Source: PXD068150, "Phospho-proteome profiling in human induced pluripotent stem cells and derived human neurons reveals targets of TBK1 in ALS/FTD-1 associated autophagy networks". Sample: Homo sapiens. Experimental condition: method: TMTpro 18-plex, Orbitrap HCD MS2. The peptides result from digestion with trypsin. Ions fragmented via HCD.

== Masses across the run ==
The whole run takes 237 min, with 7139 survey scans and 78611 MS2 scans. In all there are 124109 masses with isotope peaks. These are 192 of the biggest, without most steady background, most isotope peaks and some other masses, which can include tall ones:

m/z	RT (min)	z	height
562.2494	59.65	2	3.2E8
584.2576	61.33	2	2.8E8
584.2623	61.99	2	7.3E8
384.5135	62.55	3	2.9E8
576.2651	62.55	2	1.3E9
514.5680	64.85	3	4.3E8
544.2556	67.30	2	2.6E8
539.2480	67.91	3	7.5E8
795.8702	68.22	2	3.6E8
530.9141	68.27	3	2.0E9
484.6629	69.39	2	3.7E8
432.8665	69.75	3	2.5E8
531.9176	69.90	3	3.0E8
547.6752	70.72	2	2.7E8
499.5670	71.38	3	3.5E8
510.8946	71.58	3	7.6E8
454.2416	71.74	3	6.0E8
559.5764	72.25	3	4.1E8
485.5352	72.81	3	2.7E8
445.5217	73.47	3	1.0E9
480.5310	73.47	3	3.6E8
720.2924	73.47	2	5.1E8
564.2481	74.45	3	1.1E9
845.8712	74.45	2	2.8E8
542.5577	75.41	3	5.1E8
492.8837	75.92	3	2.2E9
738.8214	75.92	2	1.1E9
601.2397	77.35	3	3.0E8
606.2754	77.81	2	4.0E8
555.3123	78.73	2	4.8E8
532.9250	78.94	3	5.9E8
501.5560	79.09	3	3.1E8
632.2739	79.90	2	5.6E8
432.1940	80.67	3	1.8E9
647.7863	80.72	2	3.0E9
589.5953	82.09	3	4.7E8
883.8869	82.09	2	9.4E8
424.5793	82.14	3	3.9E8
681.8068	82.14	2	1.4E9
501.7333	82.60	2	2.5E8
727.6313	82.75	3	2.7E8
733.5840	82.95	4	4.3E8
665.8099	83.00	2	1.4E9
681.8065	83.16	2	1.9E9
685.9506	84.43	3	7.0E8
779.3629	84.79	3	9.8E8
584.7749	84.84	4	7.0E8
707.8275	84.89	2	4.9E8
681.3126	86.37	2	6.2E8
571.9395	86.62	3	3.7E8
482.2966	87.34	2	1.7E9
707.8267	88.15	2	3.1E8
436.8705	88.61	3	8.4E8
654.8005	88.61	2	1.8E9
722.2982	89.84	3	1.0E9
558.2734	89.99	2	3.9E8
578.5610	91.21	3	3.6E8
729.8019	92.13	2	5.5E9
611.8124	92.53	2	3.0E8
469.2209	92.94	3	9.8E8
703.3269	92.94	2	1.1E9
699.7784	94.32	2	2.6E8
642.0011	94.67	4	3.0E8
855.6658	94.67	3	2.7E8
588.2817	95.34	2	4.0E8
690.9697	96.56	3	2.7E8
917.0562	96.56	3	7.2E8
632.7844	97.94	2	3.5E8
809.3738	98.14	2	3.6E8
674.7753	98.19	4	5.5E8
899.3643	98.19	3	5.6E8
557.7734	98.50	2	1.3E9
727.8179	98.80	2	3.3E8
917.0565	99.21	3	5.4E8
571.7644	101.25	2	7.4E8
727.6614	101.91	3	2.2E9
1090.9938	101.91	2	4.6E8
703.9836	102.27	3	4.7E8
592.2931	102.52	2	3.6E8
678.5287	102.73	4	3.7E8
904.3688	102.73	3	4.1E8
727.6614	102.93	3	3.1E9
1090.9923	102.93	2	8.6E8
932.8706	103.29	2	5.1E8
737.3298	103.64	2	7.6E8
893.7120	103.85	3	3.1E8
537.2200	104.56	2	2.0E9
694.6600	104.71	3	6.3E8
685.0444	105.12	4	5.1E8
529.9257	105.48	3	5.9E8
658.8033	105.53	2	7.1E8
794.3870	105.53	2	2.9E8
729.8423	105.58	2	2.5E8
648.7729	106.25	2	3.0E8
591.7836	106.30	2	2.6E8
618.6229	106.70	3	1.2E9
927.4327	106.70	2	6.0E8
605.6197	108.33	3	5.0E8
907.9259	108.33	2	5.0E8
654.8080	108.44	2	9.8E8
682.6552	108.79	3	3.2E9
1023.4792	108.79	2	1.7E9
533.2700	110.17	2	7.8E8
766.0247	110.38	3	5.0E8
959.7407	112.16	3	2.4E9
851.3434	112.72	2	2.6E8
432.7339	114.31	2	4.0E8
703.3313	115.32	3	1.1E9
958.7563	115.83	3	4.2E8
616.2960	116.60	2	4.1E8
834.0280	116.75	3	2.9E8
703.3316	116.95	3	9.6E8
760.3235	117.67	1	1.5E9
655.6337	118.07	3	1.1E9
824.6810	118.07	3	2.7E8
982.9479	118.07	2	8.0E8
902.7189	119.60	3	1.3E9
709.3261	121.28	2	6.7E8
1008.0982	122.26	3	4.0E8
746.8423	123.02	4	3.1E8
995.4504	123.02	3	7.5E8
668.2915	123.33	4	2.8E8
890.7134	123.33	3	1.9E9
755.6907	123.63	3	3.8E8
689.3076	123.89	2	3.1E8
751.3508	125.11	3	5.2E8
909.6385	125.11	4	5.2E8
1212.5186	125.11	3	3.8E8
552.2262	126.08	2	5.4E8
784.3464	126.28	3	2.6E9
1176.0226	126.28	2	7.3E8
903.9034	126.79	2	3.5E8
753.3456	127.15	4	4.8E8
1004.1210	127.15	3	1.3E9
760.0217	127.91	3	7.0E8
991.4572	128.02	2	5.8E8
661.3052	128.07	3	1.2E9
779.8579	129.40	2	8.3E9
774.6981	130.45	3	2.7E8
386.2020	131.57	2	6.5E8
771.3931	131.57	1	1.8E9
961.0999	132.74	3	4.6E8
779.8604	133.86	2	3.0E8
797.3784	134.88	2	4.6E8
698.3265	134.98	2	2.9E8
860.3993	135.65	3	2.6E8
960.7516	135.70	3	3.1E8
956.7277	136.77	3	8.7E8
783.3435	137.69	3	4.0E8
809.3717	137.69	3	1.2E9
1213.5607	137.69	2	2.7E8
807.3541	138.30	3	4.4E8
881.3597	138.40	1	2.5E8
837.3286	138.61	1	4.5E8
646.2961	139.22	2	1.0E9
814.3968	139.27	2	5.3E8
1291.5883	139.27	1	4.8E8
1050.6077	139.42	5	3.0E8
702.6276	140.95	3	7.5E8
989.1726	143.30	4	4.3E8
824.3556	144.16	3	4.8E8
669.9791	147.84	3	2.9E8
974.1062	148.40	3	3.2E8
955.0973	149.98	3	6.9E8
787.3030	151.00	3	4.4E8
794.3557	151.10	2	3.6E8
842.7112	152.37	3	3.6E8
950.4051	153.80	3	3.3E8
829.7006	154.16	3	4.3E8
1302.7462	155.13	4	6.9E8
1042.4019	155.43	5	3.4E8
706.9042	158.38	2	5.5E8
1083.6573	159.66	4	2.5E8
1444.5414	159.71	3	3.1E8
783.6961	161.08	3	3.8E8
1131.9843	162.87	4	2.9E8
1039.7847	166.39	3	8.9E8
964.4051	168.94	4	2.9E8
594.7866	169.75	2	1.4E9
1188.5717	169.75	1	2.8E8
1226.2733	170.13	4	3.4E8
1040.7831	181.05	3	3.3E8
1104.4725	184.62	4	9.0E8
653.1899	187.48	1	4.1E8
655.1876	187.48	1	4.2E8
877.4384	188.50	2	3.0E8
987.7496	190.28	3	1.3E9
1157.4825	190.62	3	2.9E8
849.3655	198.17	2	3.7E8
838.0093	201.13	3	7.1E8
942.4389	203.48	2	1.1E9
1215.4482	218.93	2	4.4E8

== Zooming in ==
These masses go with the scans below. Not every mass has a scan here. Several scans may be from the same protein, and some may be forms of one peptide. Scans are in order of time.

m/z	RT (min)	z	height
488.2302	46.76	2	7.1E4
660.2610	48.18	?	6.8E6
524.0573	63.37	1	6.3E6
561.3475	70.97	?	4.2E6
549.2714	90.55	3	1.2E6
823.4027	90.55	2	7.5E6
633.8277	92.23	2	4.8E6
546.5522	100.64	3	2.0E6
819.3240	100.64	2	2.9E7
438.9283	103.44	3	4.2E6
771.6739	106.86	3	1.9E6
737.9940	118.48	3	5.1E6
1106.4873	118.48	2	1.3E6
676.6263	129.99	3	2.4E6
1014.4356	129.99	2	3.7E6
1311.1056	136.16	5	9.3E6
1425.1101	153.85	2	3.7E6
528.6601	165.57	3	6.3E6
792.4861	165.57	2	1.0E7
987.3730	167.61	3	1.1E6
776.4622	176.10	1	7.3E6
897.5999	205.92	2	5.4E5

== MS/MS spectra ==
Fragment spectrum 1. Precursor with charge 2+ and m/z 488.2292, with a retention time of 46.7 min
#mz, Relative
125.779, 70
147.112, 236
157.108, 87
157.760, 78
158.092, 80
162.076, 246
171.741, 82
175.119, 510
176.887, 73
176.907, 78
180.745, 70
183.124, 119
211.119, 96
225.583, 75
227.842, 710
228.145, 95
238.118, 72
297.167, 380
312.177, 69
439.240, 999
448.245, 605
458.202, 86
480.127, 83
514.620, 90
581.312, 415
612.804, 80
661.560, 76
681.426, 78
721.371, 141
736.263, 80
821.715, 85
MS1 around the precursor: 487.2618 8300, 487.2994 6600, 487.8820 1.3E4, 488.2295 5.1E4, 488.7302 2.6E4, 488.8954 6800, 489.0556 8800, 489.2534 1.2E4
Peptide: unknown

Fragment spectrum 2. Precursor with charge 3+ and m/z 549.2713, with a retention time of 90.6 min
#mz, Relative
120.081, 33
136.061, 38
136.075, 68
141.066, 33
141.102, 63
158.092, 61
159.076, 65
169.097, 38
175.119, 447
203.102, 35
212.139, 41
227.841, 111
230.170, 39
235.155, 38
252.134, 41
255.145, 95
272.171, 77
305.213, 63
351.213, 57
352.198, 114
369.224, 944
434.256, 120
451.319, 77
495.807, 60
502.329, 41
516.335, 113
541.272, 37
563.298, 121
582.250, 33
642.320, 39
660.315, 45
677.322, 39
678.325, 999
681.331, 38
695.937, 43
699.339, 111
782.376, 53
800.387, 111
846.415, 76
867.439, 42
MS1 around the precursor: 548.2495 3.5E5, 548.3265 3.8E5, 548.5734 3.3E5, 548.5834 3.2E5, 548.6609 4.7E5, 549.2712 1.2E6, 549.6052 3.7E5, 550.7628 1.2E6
Peptide: [TMTpro]-EEDPATGTGDPPR
Probability: 0.99
Peak assignments:
mz,ion
175.119,y1
272.171,y2
369.224,y3
541.272,y5
642.320,y6
699.339,y7
800.387,y8
434.256,b1
563.298,b2
678.325,b3
846.415,b5
158.092,y1-NH3
255.145,y2-NH3
351.213,y3-H2O
352.198,y3-NH3
681.331,y7-H2O
782.376,y8-H2O
660.315,b3-H2O
141.066,TG-H2O internal
141.102,PA-CO internal
159.076,TG internal
169.097,PA internal
305.213,tag ion

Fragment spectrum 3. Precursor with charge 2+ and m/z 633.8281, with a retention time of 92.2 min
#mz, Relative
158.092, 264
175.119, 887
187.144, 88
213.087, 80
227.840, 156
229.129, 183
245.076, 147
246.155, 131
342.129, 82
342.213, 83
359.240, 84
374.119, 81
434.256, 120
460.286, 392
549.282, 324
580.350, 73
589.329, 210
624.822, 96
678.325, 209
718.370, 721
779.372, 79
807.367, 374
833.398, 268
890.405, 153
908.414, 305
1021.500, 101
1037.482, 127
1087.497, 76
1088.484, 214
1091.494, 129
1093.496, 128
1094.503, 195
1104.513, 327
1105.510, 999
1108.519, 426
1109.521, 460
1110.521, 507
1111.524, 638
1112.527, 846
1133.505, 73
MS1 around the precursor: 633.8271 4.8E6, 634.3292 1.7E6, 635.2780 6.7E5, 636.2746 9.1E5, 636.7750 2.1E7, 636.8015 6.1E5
Peptide: [TMTpro]-EDEETLAR
Probability: 0.99
Peak assignments:
mz,ion
175.119,y1
246.155,y2
359.240,y3
460.286,y4
589.329,y5
718.370,y6
833.398,y7
434.256,b1
549.282,b2
678.325,b3
807.367,b4
908.414,b5
1021.500,b6
158.092,y1-NH3
229.129,y2-NH3
342.213,y3-NH3
890.405,b5-H2O
779.372,a4
624.822,precursor-H2O++
245.076,DE internal
374.119,DEE internal

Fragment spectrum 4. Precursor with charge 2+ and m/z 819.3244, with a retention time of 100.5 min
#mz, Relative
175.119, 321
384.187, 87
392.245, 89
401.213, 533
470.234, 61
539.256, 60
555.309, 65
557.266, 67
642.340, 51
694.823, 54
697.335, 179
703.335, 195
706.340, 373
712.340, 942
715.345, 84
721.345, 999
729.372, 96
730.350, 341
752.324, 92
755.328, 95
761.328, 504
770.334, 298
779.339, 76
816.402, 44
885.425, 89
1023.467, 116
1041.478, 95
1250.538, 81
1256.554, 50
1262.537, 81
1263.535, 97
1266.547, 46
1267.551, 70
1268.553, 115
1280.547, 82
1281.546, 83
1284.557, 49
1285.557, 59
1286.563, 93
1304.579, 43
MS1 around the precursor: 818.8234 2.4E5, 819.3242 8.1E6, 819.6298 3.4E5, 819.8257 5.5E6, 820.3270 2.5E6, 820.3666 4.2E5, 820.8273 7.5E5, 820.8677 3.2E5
Peptide: [TMTpro]-SYSSSS[Phospho]SS[Phospho]PER
Probability: 0.90
Close rivals: [TMTpro]-SYSSS[Phospho]SSS[Phospho]PER (0.05)
These differ only in where the modification sits.
Peak assignments for the first candidate:
mz,ion
175.119,y1
401.213,y3
392.245,b1
555.309,b2
642.340,b3
729.372,b4
816.402,b5
384.187,y3-NH3
470.234,y4-H3PO4
557.266,y5-H3PO4
885.425,b6-H3PO4
770.334,precursor-H3PO4++

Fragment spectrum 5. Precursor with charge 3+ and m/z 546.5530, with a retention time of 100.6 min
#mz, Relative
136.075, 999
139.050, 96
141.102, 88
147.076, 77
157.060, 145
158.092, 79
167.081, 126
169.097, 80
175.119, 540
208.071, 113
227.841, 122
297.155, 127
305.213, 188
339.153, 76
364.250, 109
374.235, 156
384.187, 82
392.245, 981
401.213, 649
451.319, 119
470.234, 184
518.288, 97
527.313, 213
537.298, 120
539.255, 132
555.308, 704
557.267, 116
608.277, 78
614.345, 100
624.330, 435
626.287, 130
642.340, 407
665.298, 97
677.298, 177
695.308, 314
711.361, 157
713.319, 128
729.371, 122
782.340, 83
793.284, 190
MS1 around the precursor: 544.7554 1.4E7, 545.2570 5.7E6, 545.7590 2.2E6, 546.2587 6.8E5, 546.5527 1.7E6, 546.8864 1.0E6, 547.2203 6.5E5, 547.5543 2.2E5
Same neutral mass as scan 4, in a different charge state and at about the same time. Recurring here: scan 4's b1, b2, b3, b4, y1 and y3.
Peptide: [TMTpro]-SYSSSS[Phospho]SS[Phospho]PER
Probability: 0.70
Close rivals: [TMTpro]-SYSSS[Phospho]SSS[Phospho]PER (0.20)
These differ only in where the modification sits.
Peak assignments for the first candidate:
mz,ion
175.119,y1
401.213,y3
392.245,b1
555.308,b2
642.340,b3
729.371,b4
158.092,y1-NH3
384.187,y3-NH3
470.234,y4-H3PO4
557.267,y5-H3PO4
537.298,b2-H2O
624.330,b3-H2O
711.361,b4-H2O
364.250,a1
527.313,a2
614.345,a3
136.075,imm. Y
305.213,tag ion

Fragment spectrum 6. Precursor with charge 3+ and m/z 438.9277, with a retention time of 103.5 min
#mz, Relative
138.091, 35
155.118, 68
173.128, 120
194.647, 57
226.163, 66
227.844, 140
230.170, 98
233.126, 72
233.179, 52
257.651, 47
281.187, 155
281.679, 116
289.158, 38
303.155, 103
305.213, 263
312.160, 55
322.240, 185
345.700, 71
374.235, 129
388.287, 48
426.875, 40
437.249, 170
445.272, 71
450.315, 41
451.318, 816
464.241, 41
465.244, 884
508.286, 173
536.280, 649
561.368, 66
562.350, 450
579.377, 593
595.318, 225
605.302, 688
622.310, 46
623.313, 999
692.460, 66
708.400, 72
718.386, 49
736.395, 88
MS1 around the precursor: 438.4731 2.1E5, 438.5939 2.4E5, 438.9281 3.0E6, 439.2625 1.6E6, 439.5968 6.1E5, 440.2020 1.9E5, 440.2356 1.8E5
Peptide: [TMTpro]-TGC[Carbamidomethyl]IGAK[TMTpro]
Probability: 0.80
Peak assignments:
mz,ion
451.318,y1
226.163,y1++
579.377,y3
692.460,y4
623.313,b3
736.395,b4
561.368,y3-H2O
562.350,y3-NH3
281.679,y3-NH3++
445.272,b2-H2O
605.302,b3-H2O
718.386,b4-H2O
595.318,a3
708.400,a4
305.213,tag ion

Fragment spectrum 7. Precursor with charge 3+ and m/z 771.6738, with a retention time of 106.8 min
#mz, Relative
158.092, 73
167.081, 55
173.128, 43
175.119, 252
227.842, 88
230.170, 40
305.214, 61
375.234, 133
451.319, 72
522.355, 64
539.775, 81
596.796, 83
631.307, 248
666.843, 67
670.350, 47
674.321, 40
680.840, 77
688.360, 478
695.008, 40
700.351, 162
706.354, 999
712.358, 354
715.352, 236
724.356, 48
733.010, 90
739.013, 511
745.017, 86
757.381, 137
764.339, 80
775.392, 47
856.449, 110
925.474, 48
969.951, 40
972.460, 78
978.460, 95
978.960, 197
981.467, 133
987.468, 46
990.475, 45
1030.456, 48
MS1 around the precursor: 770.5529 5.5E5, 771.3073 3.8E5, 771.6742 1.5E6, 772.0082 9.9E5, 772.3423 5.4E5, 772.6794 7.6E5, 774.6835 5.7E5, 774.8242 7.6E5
Peptide: [TMTpro]-ERESSANNS[Phospho]VS[Phospho]PSESLR
Probability: 0.85
Peak assignments:
mz,ion
175.119,y1
375.234,y3
688.360,y6
539.775,b7++
596.796,b8++
158.092,y1-NH3
670.350,y6-H2O
757.381,y7-H3PO4
856.449,y8-H3PO4
631.307,b9-H3PO4++
680.840,b10-H3PO4++
764.339,b11-H3PO4++
739.013,precursor-H3PO4+++
305.214,tag ion

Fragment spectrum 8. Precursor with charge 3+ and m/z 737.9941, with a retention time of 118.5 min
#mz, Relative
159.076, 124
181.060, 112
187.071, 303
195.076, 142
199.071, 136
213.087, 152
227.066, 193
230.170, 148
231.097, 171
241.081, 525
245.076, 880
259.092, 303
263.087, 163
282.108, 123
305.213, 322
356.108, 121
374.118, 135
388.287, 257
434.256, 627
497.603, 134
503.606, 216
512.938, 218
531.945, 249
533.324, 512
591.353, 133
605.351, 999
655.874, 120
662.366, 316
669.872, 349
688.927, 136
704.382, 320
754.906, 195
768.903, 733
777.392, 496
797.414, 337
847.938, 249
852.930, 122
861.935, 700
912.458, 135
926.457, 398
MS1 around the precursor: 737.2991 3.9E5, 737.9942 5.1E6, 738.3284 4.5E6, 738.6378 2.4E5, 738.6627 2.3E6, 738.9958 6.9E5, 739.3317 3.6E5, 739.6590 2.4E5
Peptide: [TMTpro]-EVEDK[TMTpro]ES[Phospho]EGEEED
Probability: 0.99
Peak assignments:
mz,ion
263.087,y2
434.256,b1
533.324,b2
662.366,b3
777.392,b4
605.351,b5++
669.872,b6++
245.076,y2-H2O
374.118,y3-H2O
704.382,b7-H3PO4++
768.903,b8-H3PO4++
797.414,b9-H3PO4++
861.935,b10-H3PO4++
926.457,b11-H3PO4++
159.076,EG-CO internal
187.071,EG internal
231.097,EE-CO internal
241.081,EE-H2O internal
259.092,EE internal
305.213,tag ion

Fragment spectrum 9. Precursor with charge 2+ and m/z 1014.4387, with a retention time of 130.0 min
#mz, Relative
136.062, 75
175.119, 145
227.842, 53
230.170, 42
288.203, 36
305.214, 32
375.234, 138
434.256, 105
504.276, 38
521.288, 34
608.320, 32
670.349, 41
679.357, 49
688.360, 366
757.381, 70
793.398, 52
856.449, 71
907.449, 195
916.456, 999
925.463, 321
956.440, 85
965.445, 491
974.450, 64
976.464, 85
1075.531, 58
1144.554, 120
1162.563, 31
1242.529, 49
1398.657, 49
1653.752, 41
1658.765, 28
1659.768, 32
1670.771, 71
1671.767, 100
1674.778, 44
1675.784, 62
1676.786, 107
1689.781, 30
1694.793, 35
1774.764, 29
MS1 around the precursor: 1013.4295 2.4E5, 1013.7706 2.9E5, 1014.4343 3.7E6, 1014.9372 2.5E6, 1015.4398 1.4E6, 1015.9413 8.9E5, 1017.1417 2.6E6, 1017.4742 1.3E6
Compared with scan 7, the neutral mass is about 285.14 Da lighter. The peaks in common include that scan's y1, y3 and y6.
Peptide: [TMTpro]-ESSANNS[Phospho]VS[Phospho]PSESLR
Probability: 0.95
Peak assignments:
mz,ion
175.119,y1
288.203,y2
375.234,y3
504.276,y4
688.360,y6
434.256,b1
521.288,b2
608.320,b3
679.357,b4
793.398,b5
907.449,b6
670.349,y6-H2O
757.381,y7-H3PO4
856.449,y8-H3PO4
976.464,b7-H3PO4
1075.531,b8-H3PO4
1242.529,b9-H3PO4
965.445,precursor-H3PO4++
305.214,tag ion

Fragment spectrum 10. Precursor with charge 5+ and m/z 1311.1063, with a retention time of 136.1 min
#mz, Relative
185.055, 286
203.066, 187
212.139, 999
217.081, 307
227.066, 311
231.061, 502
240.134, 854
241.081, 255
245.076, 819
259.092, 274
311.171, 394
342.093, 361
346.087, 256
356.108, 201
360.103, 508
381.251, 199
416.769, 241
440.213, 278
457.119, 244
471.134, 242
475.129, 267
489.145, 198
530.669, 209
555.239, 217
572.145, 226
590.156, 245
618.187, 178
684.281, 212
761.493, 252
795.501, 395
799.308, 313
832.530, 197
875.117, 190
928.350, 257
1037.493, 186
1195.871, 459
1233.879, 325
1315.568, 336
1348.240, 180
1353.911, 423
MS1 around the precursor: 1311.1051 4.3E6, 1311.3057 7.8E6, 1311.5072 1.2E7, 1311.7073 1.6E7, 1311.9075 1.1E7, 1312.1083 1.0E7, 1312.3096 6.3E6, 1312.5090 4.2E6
Peptide: unknown

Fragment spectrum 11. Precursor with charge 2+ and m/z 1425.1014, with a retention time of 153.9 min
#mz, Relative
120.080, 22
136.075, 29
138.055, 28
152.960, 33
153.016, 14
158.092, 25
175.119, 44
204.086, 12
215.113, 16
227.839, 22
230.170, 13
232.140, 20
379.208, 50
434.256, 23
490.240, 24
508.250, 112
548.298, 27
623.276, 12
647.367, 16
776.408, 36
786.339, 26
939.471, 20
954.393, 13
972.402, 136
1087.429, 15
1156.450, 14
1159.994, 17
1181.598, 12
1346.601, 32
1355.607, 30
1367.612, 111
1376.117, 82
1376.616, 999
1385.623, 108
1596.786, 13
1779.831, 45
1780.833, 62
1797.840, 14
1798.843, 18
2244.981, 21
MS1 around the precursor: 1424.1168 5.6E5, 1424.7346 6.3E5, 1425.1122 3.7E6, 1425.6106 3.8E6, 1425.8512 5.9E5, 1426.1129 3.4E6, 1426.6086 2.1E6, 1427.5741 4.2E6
Peptide: [TMTpro]-ENVEYIEREES[Phospho]DGEYDEFGR
Probability: 0.90
Peak assignments:
mz,ion
175.119,y1
232.140,y2
379.208,y3
508.250,y4
623.276,y5
786.339,y6
972.402,y8
1087.429,y9
434.256,b1
548.298,b2
647.367,b3
776.408,b4
939.471,b5
1181.598,b7
158.092,y1-NH3
215.113,y2-NH3
490.240,y4-H2O
954.393,y8-H2O
1156.450,y10-H3PO4
1779.831,b12-H3PO4
1376.117,precursor-H3PO4++
120.080,imm. F
136.075,imm. Y
1780.833,b12-H3PO4 iso1

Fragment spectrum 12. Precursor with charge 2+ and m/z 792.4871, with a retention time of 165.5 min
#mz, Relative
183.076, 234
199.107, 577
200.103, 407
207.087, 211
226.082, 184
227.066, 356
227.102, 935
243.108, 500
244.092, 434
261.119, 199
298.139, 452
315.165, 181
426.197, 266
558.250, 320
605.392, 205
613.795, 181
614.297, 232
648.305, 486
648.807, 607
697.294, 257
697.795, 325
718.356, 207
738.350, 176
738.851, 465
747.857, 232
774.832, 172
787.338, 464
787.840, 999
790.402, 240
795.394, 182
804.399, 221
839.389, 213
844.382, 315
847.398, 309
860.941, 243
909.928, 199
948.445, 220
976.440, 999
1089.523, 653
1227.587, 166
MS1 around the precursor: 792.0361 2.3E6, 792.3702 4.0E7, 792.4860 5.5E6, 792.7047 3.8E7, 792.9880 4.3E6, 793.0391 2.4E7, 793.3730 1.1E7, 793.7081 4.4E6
Peptide: [TMTpro]-YDGIILPGK[TMTpro]
Probability: 0.60
Peak assignments:
mz,ion
605.392,y3

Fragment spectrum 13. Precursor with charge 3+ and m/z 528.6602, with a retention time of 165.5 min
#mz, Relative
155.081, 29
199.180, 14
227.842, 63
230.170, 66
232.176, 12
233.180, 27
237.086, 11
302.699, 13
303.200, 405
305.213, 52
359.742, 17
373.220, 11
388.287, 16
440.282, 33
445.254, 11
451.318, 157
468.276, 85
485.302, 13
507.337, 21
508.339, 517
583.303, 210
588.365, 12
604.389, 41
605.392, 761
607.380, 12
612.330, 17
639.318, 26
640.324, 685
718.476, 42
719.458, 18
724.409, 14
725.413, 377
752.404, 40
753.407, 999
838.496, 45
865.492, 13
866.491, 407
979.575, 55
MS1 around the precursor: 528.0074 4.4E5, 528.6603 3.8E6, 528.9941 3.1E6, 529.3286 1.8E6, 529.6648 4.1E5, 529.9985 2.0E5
Peptide: [TMTpro]-YDGIILPGK[TMTpro]
Probability: 0.99
Peak assignments:
mz,ion
451.318,y1
508.339,y2
605.392,y3
303.200,y3++
718.476,y4
359.742,y4++
468.276,b1
583.303,b2
640.324,b3
753.407,b4
866.491,b5
979.575,b6
588.365,y3-NH3
440.282,a1
612.330,a3
725.413,a4
838.496,a5
155.081,PG internal
305.213,tag ion

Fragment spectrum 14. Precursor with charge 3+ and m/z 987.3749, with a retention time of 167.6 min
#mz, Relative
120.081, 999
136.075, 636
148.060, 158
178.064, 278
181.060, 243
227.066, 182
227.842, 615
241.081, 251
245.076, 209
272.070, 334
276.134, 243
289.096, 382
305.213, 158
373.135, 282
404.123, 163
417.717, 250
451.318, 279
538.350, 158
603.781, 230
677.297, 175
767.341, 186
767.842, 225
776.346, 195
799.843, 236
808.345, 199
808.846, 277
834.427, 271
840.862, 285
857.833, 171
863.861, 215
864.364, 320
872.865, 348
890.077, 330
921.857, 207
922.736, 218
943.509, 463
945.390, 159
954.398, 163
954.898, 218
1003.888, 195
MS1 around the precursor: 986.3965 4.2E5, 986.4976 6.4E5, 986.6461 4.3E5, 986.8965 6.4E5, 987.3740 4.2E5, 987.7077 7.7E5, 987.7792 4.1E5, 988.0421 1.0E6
Peptide: [TMTpro]-EREDESSS[Phospho]M[Oxidation]FDEYFQEC[Carbamidomethyl]QDE
Probability: 0.30
Close rivals: [TMTpro]-EREDES[Phospho]SSM[Oxidation]FDEYFQEC[Carbamidomethyl]QDE (0.30); [TMTpro]-EREDESS[Phospho]SM[Oxidation]FDEYFQEC[Carbamidomethyl]QDE (0.30)
These differ only in where the modification sits.
Peak assignments for the first candidate:
mz,ion
148.060,y1
834.427,b4
417.717,b4++
921.857,b12++
245.076,y2-H2O
373.135,y3-H2O
603.781,b8-H3PO4++
677.297,b9-H3PO4++
808.345,b11-H3PO4++
872.865,b12-H3PO4++
954.398,b13-H3PO4++
404.123,C[Carbamidomethyl]QD internal
120.081,imm. F
136.075,imm. Y
305.213,tag ion
808.846,b11-H3PO4++ iso1
954.898,b13-H3PO4++ iso1

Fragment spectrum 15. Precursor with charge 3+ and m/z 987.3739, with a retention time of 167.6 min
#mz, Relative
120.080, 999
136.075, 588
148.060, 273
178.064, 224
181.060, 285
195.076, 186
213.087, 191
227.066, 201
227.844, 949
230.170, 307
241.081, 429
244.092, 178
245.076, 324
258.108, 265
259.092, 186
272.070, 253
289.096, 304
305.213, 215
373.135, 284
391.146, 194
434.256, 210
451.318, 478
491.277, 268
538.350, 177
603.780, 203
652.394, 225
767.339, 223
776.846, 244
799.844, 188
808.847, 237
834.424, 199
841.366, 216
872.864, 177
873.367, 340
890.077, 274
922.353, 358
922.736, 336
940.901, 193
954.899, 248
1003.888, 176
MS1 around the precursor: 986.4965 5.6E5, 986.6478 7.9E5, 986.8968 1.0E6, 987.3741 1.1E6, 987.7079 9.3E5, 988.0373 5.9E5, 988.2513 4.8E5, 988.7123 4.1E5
Peptide: [TMTpro]-EREDESSS[Phospho]M[Oxidation]FDEYFQEC[Carbamidomethyl]QDE
Probability: 0.30
Close rivals: [TMTpro]-EREDESS[Phospho]SM[Oxidation]FDEYFQEC[Carbamidomethyl]QDE (0.30); [TMTpro]-EREDES[Phospho]SSM[Oxidation]FDEYFQEC[Carbamidomethyl]QDE (0.30)
These differ only in where the modification sits.
Peak assignments for the first candidate:
mz,ion
148.060,y1
391.146,y3
434.256,b1
834.424,b4
245.076,y2-H2O
373.135,y3-H2O
603.780,b8-H3PO4++
872.864,b12-H3PO4++
120.080,imm. F
136.075,imm. Y
305.213,tag ion
873.367,b12-H3PO4++ iso1

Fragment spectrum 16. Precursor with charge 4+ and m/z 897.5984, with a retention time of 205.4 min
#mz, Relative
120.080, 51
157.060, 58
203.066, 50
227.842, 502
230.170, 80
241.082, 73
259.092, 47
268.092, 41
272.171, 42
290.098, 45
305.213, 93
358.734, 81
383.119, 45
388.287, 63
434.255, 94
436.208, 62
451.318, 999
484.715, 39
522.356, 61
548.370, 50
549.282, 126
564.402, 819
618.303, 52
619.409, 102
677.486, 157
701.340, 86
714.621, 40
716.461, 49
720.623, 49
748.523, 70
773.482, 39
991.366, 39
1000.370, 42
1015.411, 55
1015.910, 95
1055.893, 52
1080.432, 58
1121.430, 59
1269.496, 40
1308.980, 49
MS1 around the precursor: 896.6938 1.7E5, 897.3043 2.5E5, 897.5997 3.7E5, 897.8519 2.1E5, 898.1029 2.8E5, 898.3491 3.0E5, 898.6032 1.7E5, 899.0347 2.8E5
Peptide: no reliable match

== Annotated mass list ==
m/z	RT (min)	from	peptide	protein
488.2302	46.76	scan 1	unknown	-
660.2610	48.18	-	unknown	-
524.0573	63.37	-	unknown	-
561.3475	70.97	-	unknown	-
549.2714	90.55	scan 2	[TMTpro]-EEDPATGTGDPPR	USP5
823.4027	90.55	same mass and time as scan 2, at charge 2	[TMTpro]-EEDPATGTGDPPR	USP5
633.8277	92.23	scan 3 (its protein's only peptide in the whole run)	[TMTpro]-EDEETLAR	CWF19L1 (rests on one peptide)
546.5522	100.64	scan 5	[TMTpro]-SYSSSS[Phospho]SS[Phospho]PER (site uncertain)	ZRANB2
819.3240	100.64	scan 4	[TMTpro]-SYSSSS[Phospho]SS[Phospho]PER (site uncertain)	ZRANB2
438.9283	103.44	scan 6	[TMTpro]-TGC[Carbamidomethyl]IGAK[TMTpro] (uncertain)	RPL11, if the peptide is right
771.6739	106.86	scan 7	[TMTpro]-ERESSANNS[Phospho]VS[Phospho]PSESLR	TLE3
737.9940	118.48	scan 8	[TMTpro]-EVEDK[TMTpro]ES[Phospho]EGEEED	ZRANB2
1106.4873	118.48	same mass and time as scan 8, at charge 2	[TMTpro]-EVEDK[TMTpro]ES[Phospho]EGEEED	ZRANB2
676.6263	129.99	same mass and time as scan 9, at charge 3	[TMTpro]-ESSANNS[Phospho]VS[Phospho]PSESLR	TLE3
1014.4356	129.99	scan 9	[TMTpro]-ESSANNS[Phospho]VS[Phospho]PSESLR	TLE3
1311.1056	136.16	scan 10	unknown	-
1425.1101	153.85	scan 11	[TMTpro]-ENVEYIEREES[Phospho]DGEYDEFGR	ZRANB2
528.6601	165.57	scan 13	[TMTpro]-YDGIILPGK[TMTpro]	RPL11
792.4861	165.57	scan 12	[TMTpro]-YDGIILPGK[TMTpro] (uncertain)	RPL11, if the peptide is right
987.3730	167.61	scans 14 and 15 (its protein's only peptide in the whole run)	[TMTpro]-EREDESSS[Phospho]M[Oxidation]FDEYFQEC[Carbamidomethyl]QDE (site uncertain)	GPN3 (rests on one peptide)
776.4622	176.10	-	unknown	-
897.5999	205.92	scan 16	unknown	-

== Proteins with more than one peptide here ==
- Scans 4, 5, 8 and 11: 3 peptides of Zinc finger Ran-binding domain-containing protein 2 (ZRANB2, O95218). These scans cover residues 110-129, 147-159 and 273-283 of its 330 residues.
- Scans 7 and 9: 2 peptides of Transducin-like enhancer protein 3 (TLE3, Q04726). These scans cover residues 193-209 of its 772 residues.